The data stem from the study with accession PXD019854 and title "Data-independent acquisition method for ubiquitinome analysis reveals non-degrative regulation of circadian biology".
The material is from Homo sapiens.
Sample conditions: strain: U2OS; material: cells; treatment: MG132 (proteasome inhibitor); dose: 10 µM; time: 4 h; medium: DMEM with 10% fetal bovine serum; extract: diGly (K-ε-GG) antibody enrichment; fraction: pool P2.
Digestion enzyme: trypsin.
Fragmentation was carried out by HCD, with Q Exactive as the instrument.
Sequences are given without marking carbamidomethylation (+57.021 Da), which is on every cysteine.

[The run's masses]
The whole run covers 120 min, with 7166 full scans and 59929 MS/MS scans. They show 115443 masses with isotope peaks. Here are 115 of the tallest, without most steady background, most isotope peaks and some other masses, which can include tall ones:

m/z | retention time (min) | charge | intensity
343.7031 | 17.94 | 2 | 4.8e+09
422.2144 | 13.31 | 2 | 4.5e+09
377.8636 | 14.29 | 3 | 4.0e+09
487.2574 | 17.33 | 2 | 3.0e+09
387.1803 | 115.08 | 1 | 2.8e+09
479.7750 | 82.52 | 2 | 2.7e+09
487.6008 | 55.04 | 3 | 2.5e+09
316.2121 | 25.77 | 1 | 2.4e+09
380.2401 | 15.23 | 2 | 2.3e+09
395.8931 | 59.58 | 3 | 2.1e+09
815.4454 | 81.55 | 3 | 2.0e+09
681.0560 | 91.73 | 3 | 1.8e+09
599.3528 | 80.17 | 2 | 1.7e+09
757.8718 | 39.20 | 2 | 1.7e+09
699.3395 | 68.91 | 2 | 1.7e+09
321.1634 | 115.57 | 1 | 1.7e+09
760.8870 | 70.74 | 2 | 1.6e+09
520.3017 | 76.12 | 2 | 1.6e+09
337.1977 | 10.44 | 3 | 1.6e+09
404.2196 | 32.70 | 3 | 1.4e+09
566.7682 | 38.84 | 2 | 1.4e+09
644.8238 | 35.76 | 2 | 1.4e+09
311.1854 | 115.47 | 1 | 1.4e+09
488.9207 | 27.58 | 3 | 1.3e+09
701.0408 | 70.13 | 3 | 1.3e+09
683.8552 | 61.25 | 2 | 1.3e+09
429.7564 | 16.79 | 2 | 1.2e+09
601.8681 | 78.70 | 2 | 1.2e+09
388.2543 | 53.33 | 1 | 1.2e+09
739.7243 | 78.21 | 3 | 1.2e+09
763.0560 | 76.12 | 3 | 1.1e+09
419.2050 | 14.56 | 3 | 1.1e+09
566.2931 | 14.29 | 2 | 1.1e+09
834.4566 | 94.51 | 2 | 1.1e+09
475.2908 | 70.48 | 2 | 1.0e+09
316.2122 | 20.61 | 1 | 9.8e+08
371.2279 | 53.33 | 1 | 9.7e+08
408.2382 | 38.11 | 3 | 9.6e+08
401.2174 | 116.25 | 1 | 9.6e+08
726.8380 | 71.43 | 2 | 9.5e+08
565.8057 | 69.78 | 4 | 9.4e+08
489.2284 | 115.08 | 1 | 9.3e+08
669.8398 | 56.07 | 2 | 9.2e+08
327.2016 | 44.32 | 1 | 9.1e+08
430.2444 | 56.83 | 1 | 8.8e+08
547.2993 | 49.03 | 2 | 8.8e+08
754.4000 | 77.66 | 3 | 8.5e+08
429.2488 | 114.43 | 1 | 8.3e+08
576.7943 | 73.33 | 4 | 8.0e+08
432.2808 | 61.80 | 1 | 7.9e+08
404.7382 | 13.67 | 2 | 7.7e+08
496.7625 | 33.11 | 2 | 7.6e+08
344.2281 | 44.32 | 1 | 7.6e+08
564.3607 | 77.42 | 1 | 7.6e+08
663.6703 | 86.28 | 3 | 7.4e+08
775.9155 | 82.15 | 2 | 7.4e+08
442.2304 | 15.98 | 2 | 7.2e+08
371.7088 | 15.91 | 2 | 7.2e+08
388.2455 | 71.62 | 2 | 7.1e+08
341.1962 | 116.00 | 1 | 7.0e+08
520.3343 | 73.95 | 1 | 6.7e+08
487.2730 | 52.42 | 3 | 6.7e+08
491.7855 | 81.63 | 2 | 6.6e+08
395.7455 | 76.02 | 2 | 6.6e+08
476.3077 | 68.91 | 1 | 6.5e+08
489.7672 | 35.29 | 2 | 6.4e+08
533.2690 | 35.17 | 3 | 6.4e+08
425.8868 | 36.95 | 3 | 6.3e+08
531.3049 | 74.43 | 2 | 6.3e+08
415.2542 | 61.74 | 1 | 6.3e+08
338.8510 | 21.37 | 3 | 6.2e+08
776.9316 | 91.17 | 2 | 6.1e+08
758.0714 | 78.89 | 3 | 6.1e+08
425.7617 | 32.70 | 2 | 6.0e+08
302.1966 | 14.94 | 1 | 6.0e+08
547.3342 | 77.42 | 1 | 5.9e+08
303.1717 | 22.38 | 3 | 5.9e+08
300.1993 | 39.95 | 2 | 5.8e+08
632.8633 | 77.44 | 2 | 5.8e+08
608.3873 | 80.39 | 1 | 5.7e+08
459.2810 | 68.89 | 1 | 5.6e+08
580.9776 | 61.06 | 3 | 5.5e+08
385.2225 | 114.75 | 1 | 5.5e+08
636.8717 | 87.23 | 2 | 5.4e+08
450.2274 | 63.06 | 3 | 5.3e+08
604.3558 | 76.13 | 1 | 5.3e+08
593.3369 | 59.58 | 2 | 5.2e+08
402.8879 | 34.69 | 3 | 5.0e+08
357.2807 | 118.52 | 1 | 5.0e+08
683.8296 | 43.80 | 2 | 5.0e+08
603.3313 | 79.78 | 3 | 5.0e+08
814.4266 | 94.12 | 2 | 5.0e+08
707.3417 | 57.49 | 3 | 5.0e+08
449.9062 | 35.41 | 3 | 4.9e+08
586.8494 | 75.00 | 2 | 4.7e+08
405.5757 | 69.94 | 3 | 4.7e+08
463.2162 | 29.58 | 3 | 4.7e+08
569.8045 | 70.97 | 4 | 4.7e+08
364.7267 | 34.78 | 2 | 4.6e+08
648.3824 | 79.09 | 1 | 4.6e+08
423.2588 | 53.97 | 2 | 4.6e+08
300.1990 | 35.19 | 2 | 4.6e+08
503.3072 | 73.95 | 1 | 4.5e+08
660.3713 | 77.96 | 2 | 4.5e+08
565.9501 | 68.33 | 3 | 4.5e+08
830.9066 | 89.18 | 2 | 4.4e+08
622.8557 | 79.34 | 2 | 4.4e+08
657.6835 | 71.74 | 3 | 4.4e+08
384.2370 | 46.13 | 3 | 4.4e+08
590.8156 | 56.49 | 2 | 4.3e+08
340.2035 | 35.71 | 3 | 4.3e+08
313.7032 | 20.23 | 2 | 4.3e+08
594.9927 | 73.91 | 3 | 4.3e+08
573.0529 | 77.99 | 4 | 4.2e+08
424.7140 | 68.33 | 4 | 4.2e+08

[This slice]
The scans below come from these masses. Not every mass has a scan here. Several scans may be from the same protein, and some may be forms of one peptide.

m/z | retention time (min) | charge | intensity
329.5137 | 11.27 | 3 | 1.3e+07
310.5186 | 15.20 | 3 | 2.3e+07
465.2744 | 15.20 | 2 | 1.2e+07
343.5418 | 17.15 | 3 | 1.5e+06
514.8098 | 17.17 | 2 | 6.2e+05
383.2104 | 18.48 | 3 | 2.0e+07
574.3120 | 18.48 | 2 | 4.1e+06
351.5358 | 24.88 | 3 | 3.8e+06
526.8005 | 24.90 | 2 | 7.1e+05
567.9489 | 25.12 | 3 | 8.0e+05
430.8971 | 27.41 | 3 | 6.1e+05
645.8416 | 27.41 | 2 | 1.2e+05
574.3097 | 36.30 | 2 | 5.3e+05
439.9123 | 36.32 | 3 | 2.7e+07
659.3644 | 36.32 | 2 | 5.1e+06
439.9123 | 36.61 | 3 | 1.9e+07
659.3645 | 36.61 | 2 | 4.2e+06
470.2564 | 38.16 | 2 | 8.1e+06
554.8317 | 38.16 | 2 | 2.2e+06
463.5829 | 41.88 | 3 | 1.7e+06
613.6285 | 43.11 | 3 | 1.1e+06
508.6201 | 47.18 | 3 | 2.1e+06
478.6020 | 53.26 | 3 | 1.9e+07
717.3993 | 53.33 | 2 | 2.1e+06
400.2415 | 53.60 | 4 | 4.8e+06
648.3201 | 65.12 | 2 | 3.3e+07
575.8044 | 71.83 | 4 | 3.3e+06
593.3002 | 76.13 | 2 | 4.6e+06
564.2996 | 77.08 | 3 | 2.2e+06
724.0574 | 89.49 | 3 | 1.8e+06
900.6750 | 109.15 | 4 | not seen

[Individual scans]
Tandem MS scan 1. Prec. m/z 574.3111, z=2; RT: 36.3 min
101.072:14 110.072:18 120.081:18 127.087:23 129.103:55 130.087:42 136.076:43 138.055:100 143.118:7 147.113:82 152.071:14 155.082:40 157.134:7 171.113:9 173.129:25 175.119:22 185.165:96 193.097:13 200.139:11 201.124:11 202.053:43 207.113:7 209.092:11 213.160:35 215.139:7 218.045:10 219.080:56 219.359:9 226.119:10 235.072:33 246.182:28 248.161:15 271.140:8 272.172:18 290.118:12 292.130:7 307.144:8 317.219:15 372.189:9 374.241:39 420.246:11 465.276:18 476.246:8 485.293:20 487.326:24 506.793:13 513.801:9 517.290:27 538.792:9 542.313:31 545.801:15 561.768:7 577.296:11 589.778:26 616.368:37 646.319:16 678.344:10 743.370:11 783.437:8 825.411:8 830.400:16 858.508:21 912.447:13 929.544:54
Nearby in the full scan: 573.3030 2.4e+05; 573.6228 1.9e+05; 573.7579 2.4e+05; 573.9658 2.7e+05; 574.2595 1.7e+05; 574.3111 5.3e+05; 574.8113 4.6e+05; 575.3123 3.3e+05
Ranking: {"AM[Oxidation]AK[GG]EIGAVK": "secure, 99%"}
Identified fragments: y1 147.113, y2 246.182, y3 317.219, y4 374.241, y5 487.326, y6 616.368, y7 858.508, y8 929.544, y8^2 465.276, y9^2 538.792, b2 219.080, b3 290.118, y1-H2O 129.103, y1-NH3 130.087, y9-CH4SO^2 506.793, b2-CH4SO 155.082, b3-CH4SO 226.119, parent-CH4SO^2 542.313

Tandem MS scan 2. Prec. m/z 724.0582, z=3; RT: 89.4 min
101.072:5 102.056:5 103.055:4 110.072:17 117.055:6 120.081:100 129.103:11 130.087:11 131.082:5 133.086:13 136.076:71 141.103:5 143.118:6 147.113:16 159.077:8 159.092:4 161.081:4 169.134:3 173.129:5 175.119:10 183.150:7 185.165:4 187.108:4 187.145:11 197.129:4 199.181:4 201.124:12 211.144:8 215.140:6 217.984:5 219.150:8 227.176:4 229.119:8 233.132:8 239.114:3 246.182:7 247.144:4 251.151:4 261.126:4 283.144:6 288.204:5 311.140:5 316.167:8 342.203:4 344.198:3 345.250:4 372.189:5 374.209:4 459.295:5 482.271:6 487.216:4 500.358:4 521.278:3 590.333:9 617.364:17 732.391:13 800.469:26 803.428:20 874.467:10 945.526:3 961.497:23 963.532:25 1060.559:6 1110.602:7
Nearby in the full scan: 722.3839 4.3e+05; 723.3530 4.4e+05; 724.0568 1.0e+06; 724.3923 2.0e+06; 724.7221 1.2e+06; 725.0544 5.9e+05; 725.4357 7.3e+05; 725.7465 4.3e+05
Ranking: {"K[GG]FSLPLYFVSAADGTNVVK": "secure, 99%"}
Identified fragments: y1 147.113, y2 246.182, y3 345.250, y3^2 173.129, y4 459.295, y6 617.364, y7 732.391, y8 803.428, y9 874.467, y10 961.497, y11 1060.559, b4 590.333, b5^2 344.198, b6 800.469, b7 963.532, b7^2 482.271, b8 1110.602, y1-H2O 129.103, y1-NH3 130.087, b7-H2O 945.526, internal SA-CO 131.082, internal SA 159.077, internal LP-CO 183.150, internal VS 187.108, internal SL 201.124, internal LP 211.144, internal FV-CO 219.150, internal FV 247.144, internal YF-CO 283.144, internal YF 311.140, internal GTNV 372.189, internal PLY 374.209, internal PLYF 521.278, immonium F 120.081, immonium Y 136.076

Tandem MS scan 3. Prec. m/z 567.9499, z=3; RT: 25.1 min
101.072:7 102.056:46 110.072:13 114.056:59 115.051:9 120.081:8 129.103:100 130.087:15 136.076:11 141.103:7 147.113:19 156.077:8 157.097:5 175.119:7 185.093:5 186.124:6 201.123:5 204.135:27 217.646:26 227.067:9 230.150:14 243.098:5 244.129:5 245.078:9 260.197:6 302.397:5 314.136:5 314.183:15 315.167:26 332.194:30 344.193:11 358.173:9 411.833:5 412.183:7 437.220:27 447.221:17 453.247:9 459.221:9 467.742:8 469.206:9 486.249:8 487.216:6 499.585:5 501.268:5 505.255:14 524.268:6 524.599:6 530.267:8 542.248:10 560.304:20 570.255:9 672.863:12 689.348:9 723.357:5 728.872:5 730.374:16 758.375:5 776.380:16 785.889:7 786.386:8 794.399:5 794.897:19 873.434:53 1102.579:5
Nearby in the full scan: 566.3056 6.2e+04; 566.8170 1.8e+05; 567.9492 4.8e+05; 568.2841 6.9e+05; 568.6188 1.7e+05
Ranking: {"[Acetyl]-AEDK[GG]TKPSELDQGK": "secure, 98%"}
Identified fragments: y1 147.113, y2 204.135, y3 332.194, y4 447.221, y5 560.304, y6 689.348, y7 776.380, y8 873.434, y8^2 437.220, y9^2 501.268, y10 1102.579, y11^2 672.863, y12^2 730.374, y13^2 794.897, y13^3 530.267, b1 114.056, b2 243.098, y1-H2O 129.103, y1-NH3 130.087, y2-H2O 186.124, y3-H2O 314.183, y3-NH3 315.167, y7-H2O 758.375, y13-H2O^2 785.889, y13-NH3^2 786.386, internal PS-CO 157.097, internal PS 185.093, internal ED-H2O 227.067, internal TK 230.150, internal ED 245.078, internal PSE 314.136, internal K[GG]T 344.193, internal DK[GG] 358.173, internal DK[GG]T 459.221, internal EDK[GG]-H2O 469.206, internal EDK[GG] 487.216, internal PSELD 542.248, immonium Q 101.072, immonium E 102.056

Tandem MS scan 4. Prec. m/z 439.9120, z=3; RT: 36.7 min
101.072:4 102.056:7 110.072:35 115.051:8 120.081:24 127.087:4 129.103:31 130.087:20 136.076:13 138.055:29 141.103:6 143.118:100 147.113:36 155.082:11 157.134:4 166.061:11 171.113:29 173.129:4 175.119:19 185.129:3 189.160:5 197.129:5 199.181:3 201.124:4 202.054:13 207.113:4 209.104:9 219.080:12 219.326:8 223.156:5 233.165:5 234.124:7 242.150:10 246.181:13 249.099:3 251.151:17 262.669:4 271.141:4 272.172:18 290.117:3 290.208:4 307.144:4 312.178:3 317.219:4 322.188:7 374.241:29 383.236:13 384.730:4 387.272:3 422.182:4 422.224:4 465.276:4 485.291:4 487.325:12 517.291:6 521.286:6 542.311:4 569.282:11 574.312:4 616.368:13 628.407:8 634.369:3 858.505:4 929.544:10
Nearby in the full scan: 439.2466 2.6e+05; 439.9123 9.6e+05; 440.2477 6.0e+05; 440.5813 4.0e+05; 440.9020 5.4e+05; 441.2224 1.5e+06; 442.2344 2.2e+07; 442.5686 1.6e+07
Relative to scan 1, this peptide measures about 170.11 Da heavier. Shared peaks include that scan's y2, y3, y4, y5, y6, y7, y8 and y8^2.
Ranking: {"GLAM[Oxidation]AK[GG]EIGAVK": "secure, 99%"}
Identified fragments: y1 147.113, y2 246.181, y3 317.219, y4 374.241, y5 487.325, y6 616.368, y7 858.505, y8 929.544, y8^2 465.276, y10^2 574.312, b2 171.113, b3 242.150, y1-H2O 129.103, y1-NH3 130.087, y10-CH4SO^2 542.311, a2 143.118, internal AM[Oxidation]A 290.117, immonium E 102.056

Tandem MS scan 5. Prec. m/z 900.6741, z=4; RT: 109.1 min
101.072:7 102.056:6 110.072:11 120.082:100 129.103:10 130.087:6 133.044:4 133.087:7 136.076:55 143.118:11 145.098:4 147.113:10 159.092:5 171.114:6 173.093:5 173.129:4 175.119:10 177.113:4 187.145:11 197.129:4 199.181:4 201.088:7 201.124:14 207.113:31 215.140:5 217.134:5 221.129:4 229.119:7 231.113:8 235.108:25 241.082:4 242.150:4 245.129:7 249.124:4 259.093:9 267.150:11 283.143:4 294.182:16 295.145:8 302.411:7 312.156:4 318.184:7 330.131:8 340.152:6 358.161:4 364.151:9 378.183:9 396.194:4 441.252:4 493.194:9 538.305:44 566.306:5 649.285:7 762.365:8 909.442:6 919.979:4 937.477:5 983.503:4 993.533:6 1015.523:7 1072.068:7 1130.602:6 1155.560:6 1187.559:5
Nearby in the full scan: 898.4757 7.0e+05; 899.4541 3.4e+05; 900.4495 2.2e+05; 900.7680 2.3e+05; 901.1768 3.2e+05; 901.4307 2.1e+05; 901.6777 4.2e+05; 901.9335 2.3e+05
Ranking: {"YAEEVGIFFTASGM[Oxidation]DEM[Oxidation]AVEFLHELNVPFFK": "probable, 90%"}
Identified fragments: y1 147.113, y2 294.182, y3 441.252, y3^2 221.129, y4 538.305, y9 1130.602, y16^2 983.503, b2 235.108, b3 364.151, b4 493.194, b6 649.285, b7 762.365, b8 909.442, y1-H2O 129.103, y1-NH3 130.087, a2 207.113, internal GI-CO 143.118, internal TA-CO 145.098, internal GI 171.114, internal TA 173.093, internal VP 197.129, internal AE 201.088, internal EV-CO 201.124, internal PF-CO 217.134, internal EV 229.119, internal FT-H2O 231.113, internal EE-H2O 241.082, internal PF 245.129, internal FT 249.124, internal EE 259.093, internal FF-CO 267.150, internal FF 295.145, internal GIF 318.184, internal AEE 330.131, internal EEV-H2O 340.152, internal EEV 358.161, internal FFT-H2O 378.183, internal FFT 396.194, immonium E 102.056, immonium H 110.072, immonium F 120.082, immonium Y 136.076

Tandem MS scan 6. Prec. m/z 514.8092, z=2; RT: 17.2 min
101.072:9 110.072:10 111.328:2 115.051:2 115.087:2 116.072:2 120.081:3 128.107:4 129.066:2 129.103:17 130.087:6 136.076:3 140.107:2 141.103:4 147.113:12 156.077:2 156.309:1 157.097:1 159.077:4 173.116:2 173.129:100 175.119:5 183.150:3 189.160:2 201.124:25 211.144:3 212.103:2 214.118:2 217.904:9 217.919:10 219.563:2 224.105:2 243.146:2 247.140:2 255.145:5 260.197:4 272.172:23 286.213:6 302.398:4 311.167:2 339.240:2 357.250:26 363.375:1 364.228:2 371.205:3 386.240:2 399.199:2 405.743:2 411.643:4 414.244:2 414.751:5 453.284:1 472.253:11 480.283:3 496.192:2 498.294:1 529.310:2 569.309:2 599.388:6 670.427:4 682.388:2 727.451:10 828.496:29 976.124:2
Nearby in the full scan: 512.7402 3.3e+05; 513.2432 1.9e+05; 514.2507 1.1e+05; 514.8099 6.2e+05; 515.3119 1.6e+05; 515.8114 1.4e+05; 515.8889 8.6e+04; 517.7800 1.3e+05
Ranking: {"TVTGAK[GG]PLK": "secure, 99%"}
Identified fragments: y1 147.113, y2 260.197, y3 357.250, y4 599.388, y5 670.427, y6 727.451, y6^2 364.228, y7 828.496, y7^2 414.751, b2 201.124, y1-H2O 129.103, y1-NH3 130.087, y3-H2O 339.240, y7-H2O^2 405.743, a2 173.129, internal GA-CO 101.072, internal GA 129.066, internal TG 159.077, internal PL-CO 183.150, internal PL 211.144, internal GAK[GG] 371.205, internal K[GG]PL 453.284, internal TGAK[GG] 472.253

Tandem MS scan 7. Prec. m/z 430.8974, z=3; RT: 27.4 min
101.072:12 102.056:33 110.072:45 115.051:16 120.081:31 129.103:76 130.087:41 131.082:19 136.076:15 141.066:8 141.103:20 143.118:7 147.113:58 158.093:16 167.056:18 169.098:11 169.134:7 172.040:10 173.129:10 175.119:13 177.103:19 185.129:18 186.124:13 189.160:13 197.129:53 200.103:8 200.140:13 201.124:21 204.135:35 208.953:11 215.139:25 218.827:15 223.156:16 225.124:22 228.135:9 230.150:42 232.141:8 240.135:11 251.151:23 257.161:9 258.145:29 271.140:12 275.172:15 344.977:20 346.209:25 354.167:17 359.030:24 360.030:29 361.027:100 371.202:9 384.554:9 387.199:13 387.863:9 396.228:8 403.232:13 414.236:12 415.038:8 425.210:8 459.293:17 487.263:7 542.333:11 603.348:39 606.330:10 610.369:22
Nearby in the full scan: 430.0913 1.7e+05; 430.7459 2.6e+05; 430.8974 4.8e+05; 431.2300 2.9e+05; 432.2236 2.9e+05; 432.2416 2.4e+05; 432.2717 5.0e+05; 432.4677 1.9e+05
Ranking: {"ELEAK[GG]M[Oxidation]LAQK": "secure, 99%"}
Identified fragments: y1 147.113, y2 275.172, y3 346.209, y4 459.293, y4^2 230.150, y5 606.330, y1-H2O 129.103, y1-NH3 130.087, y2-H2O 257.161, y2-NH3 258.145, y5-CH4SO 542.333, b2-H2O 225.124, b3-H2O 354.167, a1 102.056, a2 215.139, immonium Q 101.072

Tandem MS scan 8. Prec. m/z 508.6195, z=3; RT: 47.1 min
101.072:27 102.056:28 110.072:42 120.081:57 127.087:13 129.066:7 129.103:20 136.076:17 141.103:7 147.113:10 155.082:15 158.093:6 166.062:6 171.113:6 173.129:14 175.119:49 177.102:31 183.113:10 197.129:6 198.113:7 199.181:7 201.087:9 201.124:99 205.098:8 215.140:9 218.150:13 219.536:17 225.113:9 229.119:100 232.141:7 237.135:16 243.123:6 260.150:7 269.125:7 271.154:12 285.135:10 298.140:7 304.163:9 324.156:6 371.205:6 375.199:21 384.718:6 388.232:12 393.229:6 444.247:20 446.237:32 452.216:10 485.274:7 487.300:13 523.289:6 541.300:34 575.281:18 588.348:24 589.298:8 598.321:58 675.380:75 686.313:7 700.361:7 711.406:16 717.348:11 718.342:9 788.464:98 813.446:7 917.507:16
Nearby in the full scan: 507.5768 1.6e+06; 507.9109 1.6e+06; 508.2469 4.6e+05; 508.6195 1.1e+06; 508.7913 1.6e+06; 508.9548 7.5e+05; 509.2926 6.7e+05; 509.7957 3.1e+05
Ranking: {"LSQK[GG]ELLGPPEAK": "secure, 99%"}
Identified fragments: y1 147.113, y2 218.150, y4 444.247, y5 541.300, y5^2 271.154, y6 598.321, y7 711.406, b2 201.124, b5 700.361, b6 813.446, y1-H2O 129.103, y5-H2O 523.289, b2-H2O 183.113, a2 173.129, internal PEA 298.140, internal PPE 324.156, internal K[GG]EL 485.274, immonium Q 101.072, immonium E 102.056
Further peaks fit a co-eluting peptide: VELSTVNVR/2 at m/z 508.79, with y1 175.119, b2 229.119, y3 388.232, y4 487.300, y5 588.348, y6 675.380, y7 788.464, y8 917.507

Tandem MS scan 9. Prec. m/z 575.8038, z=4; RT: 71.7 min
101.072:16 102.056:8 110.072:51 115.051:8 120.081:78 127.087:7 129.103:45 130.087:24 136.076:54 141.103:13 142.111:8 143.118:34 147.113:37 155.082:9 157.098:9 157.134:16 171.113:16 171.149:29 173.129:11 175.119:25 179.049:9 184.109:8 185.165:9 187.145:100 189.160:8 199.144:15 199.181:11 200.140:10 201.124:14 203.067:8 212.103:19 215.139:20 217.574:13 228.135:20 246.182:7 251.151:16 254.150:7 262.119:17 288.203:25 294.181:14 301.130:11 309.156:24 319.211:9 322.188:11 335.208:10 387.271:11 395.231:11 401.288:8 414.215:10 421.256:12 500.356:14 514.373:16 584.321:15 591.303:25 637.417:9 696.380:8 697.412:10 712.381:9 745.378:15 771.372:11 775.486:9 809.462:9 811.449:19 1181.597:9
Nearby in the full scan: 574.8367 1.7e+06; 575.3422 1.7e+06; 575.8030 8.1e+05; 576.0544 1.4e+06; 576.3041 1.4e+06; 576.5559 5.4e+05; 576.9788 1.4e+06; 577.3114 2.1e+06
Ranking: {"VAIHYINPPNPAK[GG]DNFTFK": "secure, 99%"}
Identified fragments: y1 147.113, y2 294.181, y3 395.231, y6 771.372, y9 1181.597, y9^2 591.303, y12^2 745.378, b2 171.113, b4 421.256, b5 584.321, b6 697.412, b7 811.449, y1-H2O 129.103, y1-NH3 130.087, a2 143.118, internal NPP 309.156, internal AIH 322.188, internal IHY 414.215, immonium H 110.072, immonium F 120.081, immonium Y 136.076

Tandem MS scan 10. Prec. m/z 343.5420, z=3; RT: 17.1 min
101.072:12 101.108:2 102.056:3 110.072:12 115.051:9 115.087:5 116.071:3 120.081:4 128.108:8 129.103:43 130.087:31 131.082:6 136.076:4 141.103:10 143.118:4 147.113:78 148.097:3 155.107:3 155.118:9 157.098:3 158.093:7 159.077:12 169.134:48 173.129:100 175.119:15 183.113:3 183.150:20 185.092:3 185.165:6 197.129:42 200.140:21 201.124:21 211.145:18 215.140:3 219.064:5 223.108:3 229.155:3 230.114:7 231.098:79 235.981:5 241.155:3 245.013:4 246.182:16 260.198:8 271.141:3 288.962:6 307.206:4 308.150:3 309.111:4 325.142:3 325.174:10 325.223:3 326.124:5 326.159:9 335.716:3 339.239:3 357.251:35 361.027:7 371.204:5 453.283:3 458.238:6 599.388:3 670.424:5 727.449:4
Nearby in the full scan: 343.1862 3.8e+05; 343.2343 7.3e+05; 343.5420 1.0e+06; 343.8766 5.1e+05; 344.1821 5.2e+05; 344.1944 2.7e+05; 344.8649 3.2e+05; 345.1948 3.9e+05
Same neutral mass as scan 6, in a different charge state and at about the same time. The peaks in common include that scan's b2, y1, y2, y3, y4, y5 and y6.
Ranking: {"TVTGAK[GG]PLK": "secure, 99%"}
Identified fragments: y1 147.113, y2 260.198, y3 357.251, y4 599.388, y5 670.424, y5^2 335.716, y6 727.449, b2 201.124, y1-H2O 129.103, y1-NH3 130.087, y3-H2O 339.239, b2-H2O 183.113, a2 173.129, internal TGA 230.114, internal GAK[GG] 371.204, internal K[GG]PL 453.283, immonium K 101.108

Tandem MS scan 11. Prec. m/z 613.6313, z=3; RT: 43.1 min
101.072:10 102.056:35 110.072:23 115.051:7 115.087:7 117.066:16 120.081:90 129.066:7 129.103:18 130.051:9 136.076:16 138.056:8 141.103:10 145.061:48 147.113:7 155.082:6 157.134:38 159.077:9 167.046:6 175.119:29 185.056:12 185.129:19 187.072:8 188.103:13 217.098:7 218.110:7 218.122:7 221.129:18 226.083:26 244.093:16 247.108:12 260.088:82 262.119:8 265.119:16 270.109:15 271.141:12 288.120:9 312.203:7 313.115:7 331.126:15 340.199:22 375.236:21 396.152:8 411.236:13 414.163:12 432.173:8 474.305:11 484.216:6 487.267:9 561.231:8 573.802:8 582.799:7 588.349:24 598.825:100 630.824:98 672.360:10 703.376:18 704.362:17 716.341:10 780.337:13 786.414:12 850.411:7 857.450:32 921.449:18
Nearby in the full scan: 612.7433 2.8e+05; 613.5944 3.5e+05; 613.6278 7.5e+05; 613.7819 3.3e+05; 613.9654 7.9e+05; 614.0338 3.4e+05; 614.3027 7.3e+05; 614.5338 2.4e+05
Ranking: {"SGDATFPK[GG]AM[Oxidation]DNVTVR": "secure, 99%"}
Identified fragments: y1 175.119, y3 375.236, y4 474.305, y5 588.349, y6 703.376, y7 850.411, y8 921.449, y10^2 630.824, y11^2 704.362, b2 145.061, b3 260.088, b4 331.126, b5 432.173, y7-CH4SO 786.414, y8-CH4SO 857.450, y10-CH4SO^2 598.825, y11-CH4SO^2 672.360, b4-H2O 313.115, b5-H2O 414.163, b6-H2O 561.231, a2 117.066, internal DA-CO 159.077, internal DA 187.072, internal GDA 244.093, internal DAT-H2O 270.109, internal DAT 288.120, internal PK[GG]-CO 312.203, internal PK[GG] 340.199, internal PK[GG]A 411.236, internal FPK[GG] 487.267, immonium F 120.081

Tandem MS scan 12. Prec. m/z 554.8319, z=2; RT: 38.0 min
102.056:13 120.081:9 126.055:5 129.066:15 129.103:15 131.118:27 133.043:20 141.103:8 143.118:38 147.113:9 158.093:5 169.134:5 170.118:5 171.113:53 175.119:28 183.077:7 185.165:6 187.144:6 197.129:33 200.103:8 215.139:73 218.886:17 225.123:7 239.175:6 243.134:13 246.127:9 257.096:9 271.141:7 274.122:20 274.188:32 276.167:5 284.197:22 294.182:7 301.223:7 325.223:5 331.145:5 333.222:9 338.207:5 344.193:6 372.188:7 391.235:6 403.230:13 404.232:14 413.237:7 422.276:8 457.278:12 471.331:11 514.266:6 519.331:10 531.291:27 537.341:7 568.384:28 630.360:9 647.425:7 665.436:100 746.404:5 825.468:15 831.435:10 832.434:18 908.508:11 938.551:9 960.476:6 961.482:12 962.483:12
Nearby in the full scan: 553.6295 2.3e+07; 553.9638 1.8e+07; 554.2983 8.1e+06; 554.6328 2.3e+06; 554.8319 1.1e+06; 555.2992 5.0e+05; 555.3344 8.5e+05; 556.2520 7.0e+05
Ranking: {"AVLCPPPVKK": "secure, 99%"}
Identified fragments: y1 147.113, y4 471.331, y5 568.384, y6 665.436, y6^2 333.222, y7 825.468, y7^2 413.237, y8 938.551, b2 171.113, b3 284.197, y1-H2O 129.103, a2 143.118, internal PPV 294.182, internal PVK 325.223, internal PPPV 391.235, internal PPVK 422.276, internal PPPVK 519.331, immonium C(cam) 133.043

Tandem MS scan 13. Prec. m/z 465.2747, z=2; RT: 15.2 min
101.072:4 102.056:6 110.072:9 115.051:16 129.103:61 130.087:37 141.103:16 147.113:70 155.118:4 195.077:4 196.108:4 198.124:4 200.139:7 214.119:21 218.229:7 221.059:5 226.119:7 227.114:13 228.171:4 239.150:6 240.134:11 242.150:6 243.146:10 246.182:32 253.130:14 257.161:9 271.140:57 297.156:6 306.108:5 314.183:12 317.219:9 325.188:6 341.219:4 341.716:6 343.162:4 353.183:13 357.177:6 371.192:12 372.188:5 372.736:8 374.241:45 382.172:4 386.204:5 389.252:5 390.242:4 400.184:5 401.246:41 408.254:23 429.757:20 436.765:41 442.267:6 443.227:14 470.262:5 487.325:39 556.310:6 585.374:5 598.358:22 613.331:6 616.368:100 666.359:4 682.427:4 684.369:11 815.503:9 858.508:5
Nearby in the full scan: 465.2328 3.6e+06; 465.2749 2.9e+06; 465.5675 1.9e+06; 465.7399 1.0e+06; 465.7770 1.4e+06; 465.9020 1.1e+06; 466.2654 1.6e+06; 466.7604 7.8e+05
Relative to scan 1, this peptide measures about 218.07 Da lighter. The peaks in common include that scan's y1, y2, y3, y4, y5, y6 and y7. Moved by the same mass, divided by the ion's charge: scan 1's y9^2 to 429.757 (y7^2 here).
Ranking: {"AK[GG]EIGAVK": "secure, 99%"}
Identified fragments: y1 147.113, y2 246.182, y3 317.219, y4 374.241, y5 487.325, y6 616.368, y7 858.508, y7^2 429.757, b2 314.183, b3 443.227, b4 556.310, b5 613.331, b6 684.369, y1-H2O 129.103, y1-NH3 130.087, y2-H2O 228.171, y6-H2O 598.358, b2-NH3 297.156, b6-H2O 666.359, internal IGA 242.150, internal IGAV 341.219, internal EIGA 371.192, internal K[GG]E 372.188, immonium E 102.056

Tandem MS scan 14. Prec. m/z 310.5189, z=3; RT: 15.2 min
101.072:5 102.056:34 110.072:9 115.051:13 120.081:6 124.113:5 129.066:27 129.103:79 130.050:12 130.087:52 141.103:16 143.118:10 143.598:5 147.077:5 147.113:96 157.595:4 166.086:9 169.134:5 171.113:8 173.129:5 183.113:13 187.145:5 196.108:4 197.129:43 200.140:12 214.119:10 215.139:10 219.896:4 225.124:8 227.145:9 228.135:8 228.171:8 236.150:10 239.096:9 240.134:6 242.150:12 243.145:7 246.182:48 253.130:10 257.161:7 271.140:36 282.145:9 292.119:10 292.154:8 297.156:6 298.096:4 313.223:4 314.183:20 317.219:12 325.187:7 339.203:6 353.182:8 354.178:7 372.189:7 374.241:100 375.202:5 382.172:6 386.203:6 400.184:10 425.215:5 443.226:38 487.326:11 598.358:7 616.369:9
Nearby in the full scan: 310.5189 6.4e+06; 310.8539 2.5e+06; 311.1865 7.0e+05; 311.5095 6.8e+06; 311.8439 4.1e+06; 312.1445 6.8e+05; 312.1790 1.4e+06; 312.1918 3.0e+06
Same neutral mass as scan 13, in a different charge state and at about the same time. Shared peaks include that scan's b2, b3, y1, y2, y3, y4, y5 and y6.
Ranking: {"AK[GG]EIGAVK": "secure, 99%"}
Identified fragments: y1 147.113, y2 246.182, y3 317.219, y4 374.241, y5 487.326, y6 616.369, b2 314.183, b2^2 157.595, b3 443.226, y1-H2O 129.103, y1-NH3 130.087, y2-H2O 228.171, y6-H2O 598.358, b2-NH3 297.156, b3-H2O 425.215, internal GA-CO 101.072, internal GA 129.066, internal IG-CO 143.118, internal IG 171.113, internal GAV 228.135, internal IGA 242.150, internal K[GG]E-H2O 354.178, internal K[GG]E 372.189, immonium E 102.056

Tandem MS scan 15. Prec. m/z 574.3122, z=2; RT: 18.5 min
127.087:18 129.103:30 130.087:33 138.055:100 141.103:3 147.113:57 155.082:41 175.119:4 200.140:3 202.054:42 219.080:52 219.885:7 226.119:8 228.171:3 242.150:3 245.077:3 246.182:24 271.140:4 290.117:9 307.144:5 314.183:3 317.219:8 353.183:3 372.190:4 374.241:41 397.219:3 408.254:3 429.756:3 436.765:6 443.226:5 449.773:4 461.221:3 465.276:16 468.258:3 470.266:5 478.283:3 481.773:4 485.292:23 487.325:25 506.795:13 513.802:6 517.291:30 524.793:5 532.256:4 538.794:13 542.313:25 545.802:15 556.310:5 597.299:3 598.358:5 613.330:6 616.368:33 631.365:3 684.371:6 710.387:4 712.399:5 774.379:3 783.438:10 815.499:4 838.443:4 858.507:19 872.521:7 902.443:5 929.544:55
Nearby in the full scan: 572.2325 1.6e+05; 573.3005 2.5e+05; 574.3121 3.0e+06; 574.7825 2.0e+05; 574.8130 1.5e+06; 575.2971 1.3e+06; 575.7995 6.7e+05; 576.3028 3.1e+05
Same precursor as scan 1, but 18 min earlier. The peaks in common include that scan's y3, y4, y5, y6, y7, y8, y8^2 and y9^2.
Ranking: {"AM[Oxidation]AK[GG]EIGAVK": "secure, 99%"}
Identified fragments: y1 147.113, y2 246.182, y3 317.219, y4 374.241, y5 487.325, y6 616.368, y7 858.507, y7^2 429.756, y8 929.544, y8^2 465.276, y9^2 538.794, b2 219.080, b3 290.117, b4 532.256, b6 774.379, b8 902.443, y1-H2O 129.103, y1-NH3 130.087, y2-H2O 228.171, y6-H2O 598.358, y9-CH4SO^2 506.795, b2-CH4SO 155.082, b3-CH4SO 226.119, b4-CH4SO 468.258, b5-CH4SO 597.299, b6-CH4SO 710.387, b8-CH4SO 838.443, parent-CH4SO^2 542.313, internal IGA 242.150, internal AK[GG] 314.183, internal K[GG]E 372.190, internal AK[GG]E 443.226, internal M[Oxidation]AK[GG] 461.221, internal AK[GG]EI 556.310

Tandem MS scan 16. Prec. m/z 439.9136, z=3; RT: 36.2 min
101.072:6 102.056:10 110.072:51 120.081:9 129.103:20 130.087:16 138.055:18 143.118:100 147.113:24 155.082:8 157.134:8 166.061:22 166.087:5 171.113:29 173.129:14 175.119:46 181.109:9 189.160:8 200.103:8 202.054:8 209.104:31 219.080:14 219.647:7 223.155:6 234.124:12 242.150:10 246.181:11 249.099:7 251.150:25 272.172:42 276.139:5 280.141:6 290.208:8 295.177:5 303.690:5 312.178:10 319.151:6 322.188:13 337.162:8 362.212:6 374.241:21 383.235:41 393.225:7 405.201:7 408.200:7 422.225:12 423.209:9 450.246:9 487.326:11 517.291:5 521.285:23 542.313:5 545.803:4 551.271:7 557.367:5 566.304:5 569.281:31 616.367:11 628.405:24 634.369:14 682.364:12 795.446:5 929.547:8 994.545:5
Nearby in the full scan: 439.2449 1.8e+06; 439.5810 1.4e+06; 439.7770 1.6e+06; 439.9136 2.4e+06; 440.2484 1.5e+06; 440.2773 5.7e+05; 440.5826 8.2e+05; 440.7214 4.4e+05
Same precursor as scan 4. Shared peaks include scan 4's b2, b3, y1, y2, y4, y5, y6 and y8.
Ranking: {"GLAM[Oxidation]AK[GG]EIGAVK": "secure, 99%"}
Identified fragments: y1 147.113, y2 246.181, y4 374.241, y5 487.326, y6 616.367, y8 929.547, b2 171.113, b3 242.150, y1-H2O 129.103, y1-NH3 130.087, a2 143.118, immonium E 102.056

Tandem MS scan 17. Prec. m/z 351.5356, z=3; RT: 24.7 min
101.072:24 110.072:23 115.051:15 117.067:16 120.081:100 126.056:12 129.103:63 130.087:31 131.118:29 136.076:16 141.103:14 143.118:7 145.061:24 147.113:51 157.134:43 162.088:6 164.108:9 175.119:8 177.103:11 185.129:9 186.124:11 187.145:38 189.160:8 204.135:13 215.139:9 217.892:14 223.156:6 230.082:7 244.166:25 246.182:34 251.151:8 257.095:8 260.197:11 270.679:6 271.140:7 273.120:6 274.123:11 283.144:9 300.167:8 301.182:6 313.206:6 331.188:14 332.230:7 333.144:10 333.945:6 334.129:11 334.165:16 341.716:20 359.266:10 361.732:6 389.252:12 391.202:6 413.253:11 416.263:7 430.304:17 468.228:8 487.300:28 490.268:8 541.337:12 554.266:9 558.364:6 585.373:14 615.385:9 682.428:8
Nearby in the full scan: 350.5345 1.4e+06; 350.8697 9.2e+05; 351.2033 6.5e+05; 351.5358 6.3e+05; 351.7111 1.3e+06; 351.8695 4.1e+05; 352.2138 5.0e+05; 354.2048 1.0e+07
Ranking: {"LCPPPVK[GG]K": "secure, 99%"}
Identified fragments: y1 147.113, y2 389.252, y4 585.373, y5 682.428, y5^2 341.716, b2 274.123, b4 468.228, y1-H2O 129.103, y1-NH3 130.087

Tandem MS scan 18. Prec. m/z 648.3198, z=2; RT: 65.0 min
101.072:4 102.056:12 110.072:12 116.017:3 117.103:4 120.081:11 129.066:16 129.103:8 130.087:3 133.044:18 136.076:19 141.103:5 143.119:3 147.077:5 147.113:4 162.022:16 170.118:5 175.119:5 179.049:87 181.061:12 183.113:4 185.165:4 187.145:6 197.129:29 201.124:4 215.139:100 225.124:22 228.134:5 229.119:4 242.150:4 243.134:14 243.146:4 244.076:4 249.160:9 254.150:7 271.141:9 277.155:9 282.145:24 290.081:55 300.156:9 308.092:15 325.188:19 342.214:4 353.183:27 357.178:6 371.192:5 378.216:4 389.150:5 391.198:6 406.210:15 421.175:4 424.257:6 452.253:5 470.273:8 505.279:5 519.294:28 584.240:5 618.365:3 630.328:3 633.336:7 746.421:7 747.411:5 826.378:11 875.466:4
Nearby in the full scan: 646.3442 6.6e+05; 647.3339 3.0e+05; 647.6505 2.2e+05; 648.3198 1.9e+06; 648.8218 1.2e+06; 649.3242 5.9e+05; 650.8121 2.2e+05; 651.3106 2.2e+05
Ranking: {"EIGAVK[GG]YLEC": "secure, 99%"}
Identified fragments: y1 179.049, y2 308.092, y3 421.175, y4 584.240, y5 826.378, b2 243.134, b3 300.156, b4 371.192, b7 875.466, y2-H2O 290.081, b2-H2O 225.124, b3-H2O 282.145, b4-H2O 353.183, b5-H2O 452.253, a1 102.056, a2 215.139, internal GA-CO 101.072, internal GA 129.066, internal GAV 228.134, internal IGA 242.150, internal YL-CO 249.160, internal YL 277.155, internal VK[GG] 342.214, internal K[GG]Y-CO 378.216, internal K[GG]Y 406.210, internal GAVK[GG] 470.273, internal VK[GG]Y 505.279, internal K[GG]YL 519.294, internal VK[GG]YL 618.365, immonium C(cam) 133.044, immonium Y 136.076

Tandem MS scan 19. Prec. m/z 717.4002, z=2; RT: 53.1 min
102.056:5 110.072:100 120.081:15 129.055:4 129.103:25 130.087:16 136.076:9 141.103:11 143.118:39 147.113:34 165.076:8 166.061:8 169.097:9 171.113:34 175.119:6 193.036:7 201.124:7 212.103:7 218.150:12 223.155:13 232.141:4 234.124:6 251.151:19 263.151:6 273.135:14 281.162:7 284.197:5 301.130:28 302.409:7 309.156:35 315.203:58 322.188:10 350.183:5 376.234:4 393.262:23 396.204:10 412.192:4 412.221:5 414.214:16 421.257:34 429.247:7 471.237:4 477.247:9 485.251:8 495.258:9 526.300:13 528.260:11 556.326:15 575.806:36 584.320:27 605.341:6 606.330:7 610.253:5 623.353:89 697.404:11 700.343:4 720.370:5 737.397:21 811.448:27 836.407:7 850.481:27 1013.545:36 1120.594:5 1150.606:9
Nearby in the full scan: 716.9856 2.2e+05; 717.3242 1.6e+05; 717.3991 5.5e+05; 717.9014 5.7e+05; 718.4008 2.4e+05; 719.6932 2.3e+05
Compared with scan 9, the neutral mass is about 866.40 Da lighter. The peaks in common include scan 9's b2, b4, b5, b6, b7 and y1. Moved by the same mass: scan 9's y9 to 315.203 (y3 here).
Ranking: {"VAIHYINPPNPAK": "secure, 99%"}
Identified fragments: y1 147.113, y2 218.150, y3 315.203, y4 429.247, y5 526.300, y6 623.353, y7 737.397, y8 850.481, y9 1013.545, y10 1150.606, y10^2 575.806, b2 171.113, b3 284.197, b4 421.257, b5 584.320, b6 697.404, b7 811.448, y1-H2O 129.103, y1-NH3 130.087, y2-NH3 201.124, y4-NH3 412.221, y6-NH3 606.330, y7-NH3 720.370, a2 143.118, a4 393.262, a5 556.326, internal PA-CO 141.103, internal PA 169.097, internal NP 212.103, internal IH-CO 223.155, internal IH 251.151, internal HY-CO 273.135, internal HY 301.130, internal NPP 309.156, internal AIH 322.188, internal IHY 414.214, internal PPNPA 477.247, internal AIHY 485.251, internal HYIN 528.260, immonium H 110.072, immonium Y 136.076

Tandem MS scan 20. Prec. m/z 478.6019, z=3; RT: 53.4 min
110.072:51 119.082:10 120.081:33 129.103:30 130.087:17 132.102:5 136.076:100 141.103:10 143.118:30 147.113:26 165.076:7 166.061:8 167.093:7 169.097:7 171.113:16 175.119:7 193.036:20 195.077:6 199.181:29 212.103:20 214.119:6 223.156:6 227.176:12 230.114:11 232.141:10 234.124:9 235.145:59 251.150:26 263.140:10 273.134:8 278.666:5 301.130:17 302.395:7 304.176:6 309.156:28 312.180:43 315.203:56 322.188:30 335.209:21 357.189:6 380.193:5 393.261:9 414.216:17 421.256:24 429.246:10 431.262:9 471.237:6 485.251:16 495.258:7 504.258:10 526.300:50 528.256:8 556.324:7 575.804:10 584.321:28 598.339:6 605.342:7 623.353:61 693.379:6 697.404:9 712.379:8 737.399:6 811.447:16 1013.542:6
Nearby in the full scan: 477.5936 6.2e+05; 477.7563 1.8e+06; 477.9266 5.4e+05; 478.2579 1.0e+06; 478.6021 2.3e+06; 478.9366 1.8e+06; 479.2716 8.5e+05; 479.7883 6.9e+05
The same neutral mass as scan 19, at another charge and at about the same time. The peaks in common include that scan's y1, y3, y4, y5, y6, y7, y9 and y10^2.
Ranking: {"VAIHYINPPNPAK": "secure, 99%"}
Identified fragments: y1 147.113, y3 315.203, y4 429.246, y5 526.300, y6 623.353, y6^2 312.180, y7 737.399, y9 1013.542, y10^2 575.804, b2 171.113, b4 421.256, b5 584.321, b6 697.404, b7 811.447, y1-H2O 129.103, y1-NH3 130.087, a2 143.118, a4 393.261, a5 556.324, internal PA-CO 141.103, internal PA 169.097, internal NP 212.103, internal IH-CO 223.156, internal IH 251.150, internal HY-CO 273.134, internal HY 301.130, internal NPP 309.156, internal AIH 322.188, internal PNPA 380.193, internal IHY 414.216, internal AIHY 485.251, internal HYIN 528.256, immonium H 110.072, immonium Y 136.076

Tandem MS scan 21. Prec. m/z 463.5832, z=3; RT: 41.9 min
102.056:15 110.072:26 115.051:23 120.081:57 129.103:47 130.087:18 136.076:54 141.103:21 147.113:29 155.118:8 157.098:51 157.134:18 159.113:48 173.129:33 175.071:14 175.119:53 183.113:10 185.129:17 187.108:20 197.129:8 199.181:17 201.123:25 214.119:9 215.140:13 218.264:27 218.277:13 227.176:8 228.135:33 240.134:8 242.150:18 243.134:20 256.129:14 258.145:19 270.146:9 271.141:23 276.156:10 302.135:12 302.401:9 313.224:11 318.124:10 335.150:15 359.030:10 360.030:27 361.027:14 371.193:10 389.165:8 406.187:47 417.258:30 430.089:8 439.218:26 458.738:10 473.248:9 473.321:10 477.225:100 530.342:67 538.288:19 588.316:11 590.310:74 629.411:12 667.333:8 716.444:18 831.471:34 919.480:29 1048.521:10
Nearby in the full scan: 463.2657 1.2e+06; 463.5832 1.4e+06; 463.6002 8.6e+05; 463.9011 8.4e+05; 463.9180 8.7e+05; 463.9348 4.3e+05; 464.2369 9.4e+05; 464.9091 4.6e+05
Ranking: {"VGALESK[GG]LAACR": "secure, 99%"}
Identified fragments: y1 175.119, y2 335.150, y3 406.187, y4 477.225, y5 590.310, y7 919.480, y8 1048.521, b2 157.098, b3 228.135, y2-NH3 318.124, y3-NH3 389.165, a2 129.103, internal GAL 242.150, internal GALE 371.193, immonium E 102.056

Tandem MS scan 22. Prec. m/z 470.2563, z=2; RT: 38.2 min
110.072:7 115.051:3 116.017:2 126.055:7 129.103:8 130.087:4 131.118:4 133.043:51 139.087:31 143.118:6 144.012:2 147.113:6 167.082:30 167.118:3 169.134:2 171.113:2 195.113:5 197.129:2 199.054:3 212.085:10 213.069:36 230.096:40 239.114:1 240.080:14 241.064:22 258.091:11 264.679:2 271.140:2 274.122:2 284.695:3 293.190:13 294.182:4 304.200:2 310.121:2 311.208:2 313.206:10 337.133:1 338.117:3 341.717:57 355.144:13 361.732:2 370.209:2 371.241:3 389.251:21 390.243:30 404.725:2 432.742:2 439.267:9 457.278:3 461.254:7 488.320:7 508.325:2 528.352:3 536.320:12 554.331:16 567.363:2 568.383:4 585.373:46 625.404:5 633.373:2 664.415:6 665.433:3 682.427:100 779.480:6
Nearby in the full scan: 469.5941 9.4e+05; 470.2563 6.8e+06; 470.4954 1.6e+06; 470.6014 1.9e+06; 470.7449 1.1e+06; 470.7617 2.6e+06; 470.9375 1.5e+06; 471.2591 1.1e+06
Compared with scan 17, the neutral mass is about 113.09 Da lighter. The peaks in common include scan 17's y1, y2, y4, y5 and y5^2. Shifted by that mass: scan 17's b4 to 355.144 (b3 here).
Ranking: {"CPPPVK[GG]K": "secure, 99%"}
Identified fragments: y1 147.113, y2 389.251, y3 488.320, y4 585.373, y4^2 293.190, y5 682.427, y5^2 341.717, y6 779.480, y6^2 390.243, b2 258.091, b3 355.144, y1-H2O 129.103, y1-NH3 130.087, y2-H2O 371.241, y4-H2O 567.363, b2-H2O 240.080, b3-H2O 337.133, a1 133.043, a2 230.096, parent-H2O^2 461.254, internal PP-CO 167.118, internal PV-CO 169.134, internal PP 195.113, internal PV 197.129, internal PPV 294.182, internal PVK[GG] 439.267, internal PPVK[GG] 536.320, internal PPPVK[GG] 633.373

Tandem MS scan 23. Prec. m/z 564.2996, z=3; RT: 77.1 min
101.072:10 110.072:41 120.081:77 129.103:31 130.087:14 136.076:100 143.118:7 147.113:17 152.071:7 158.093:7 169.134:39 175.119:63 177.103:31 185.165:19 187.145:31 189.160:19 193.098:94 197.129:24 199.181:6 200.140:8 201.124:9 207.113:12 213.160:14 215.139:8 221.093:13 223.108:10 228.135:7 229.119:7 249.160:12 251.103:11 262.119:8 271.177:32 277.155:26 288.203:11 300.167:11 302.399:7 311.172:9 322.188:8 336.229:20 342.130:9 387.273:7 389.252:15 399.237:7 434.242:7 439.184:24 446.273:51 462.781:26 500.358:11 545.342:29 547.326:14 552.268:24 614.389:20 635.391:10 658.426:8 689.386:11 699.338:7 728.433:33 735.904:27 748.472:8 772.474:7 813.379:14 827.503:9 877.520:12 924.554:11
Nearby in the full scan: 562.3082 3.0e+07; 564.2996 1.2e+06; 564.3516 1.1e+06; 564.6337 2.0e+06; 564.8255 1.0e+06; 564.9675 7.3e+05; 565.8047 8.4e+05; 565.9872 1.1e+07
Ranking: {"GYPPEDIFNLVGK[GG]K": "secure, 99%"}
Identified fragments: y1 147.113, y2 389.252, y3 446.273, y4 545.342, y5 658.426, y6 772.474, y12^2 735.904, b2 221.093, y1-H2O 129.103, y1-NH3 130.087, a2 193.098, internal PED 342.130, internal VGK[GG] 399.237, internal PPED 439.184, internal PPEDI 552.268, internal PPEDIF 699.338, immonium F 120.081, immonium Y 136.076

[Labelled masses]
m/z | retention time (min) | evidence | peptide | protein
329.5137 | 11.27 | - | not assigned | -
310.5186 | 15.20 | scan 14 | AK[GG]EIGAVK | RAC1
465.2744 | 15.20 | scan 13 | AK[GG]EIGAVK | RAC1
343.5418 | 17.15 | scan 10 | TVTGAK[GG]PLK | KIF22
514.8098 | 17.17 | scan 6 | TVTGAK[GG]PLK | KIF22
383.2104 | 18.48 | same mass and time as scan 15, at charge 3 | AM[Oxidation]AK[GG]EIGAVK | RAC1
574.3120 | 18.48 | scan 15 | AM[Oxidation]AK[GG]EIGAVK | RAC1
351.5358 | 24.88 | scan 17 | LCPPPVK[GG]K | RAC1 (or a close relative)
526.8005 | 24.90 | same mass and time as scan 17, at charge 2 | LCPPPVK[GG]K | RAC1 (or a close relative)
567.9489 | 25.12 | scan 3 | [Acetyl]-AEDK[GG]TKPSELDQGK | RABL2A (or a close relative)
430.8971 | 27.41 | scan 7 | ELEAK[GG]M[Oxidation]LAQK | KIF22
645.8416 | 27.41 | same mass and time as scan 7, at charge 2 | ELEAK[GG]M[Oxidation]LAQK | KIF22
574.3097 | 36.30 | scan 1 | AM[Oxidation]AK[GG]EIGAVK | RAC1
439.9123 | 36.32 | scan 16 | GLAM[Oxidation]AK[GG]EIGAVK | RAC1
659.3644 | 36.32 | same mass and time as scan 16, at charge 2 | GLAM[Oxidation]AK[GG]EIGAVK | RAC1
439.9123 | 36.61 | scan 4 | GLAM[Oxidation]AK[GG]EIGAVK | RAC1
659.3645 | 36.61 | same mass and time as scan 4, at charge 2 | GLAM[Oxidation]AK[GG]EIGAVK | RAC1
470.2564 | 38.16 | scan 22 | CPPPVK[GG]K | RAC1 (or a close relative)
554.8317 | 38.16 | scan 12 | AVLCPPPVKK | RAC1 (or a close relative)
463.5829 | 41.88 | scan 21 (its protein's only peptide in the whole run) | VGALESK[GG]LAACR | NDEL1 (rests on one peptide)
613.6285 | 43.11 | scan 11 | SGDATFPK[GG]AM[Oxidation]DNVTVR | NTM (or a close relative)
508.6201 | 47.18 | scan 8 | LSQK[GG]ELLGPPEAK | KIF22
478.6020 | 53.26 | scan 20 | VAIHYINPPNPAK | RAE1
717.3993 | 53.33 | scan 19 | VAIHYINPPNPAK | RAE1
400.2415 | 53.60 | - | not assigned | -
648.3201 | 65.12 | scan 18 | EIGAVK[GG]YLEC | RAC1
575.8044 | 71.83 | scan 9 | VAIHYINPPNPAK[GG]DNFTFK | RAE1
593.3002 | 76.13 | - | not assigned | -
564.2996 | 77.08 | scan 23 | GYPPEDIFNLVGK[GG]K | NANS
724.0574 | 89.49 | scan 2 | K[GG]FSLPLYFVSAADGTNVVK | RABL2A (or a close relative)
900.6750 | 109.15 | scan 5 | YAEEVGIFFTASGM[Oxidation]DEM[Oxidation]AVEFLHELNVPFFK | NANS

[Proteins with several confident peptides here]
- Scans 1, 4, 12, 13, 14, 15, 16, 17, 18 and 22: 7 peptides of Ras-related C3 botulinum toxin substrate 1 (RAC1, P63000). These scans cover residues 142-157 and 175-184 of its 192 residues. 3 of the peptides could also come from a close relative.
- Scans 2 and 3: 2 peptides of Rab-like protein 2A (RABL2A, Q9UBK7). These scans cover residues 2-15 and 150-168 of its 228 residues. Each could also come from a close relative.
- Scans 5 and 23: 2 peptides of N-acetylneuraminate-9-phosphate synthase (NANS, Q9NR45). These scans cover residues 101-131 and 321-334 of its 359 residues.
- Scans 6, 7, 8 and 10: 3 peptides of Kinesin-like protein KIF22 (KIF22, Q14807). These scans cover residues 388-400, 491-500 and 519-527 of its 665 residues.
- Scans 9, 19 and 20: 2 peptides of mRNA export factor RAE1 (RAE1, P78406). These scans cover residues 240-258 of its 368 residues.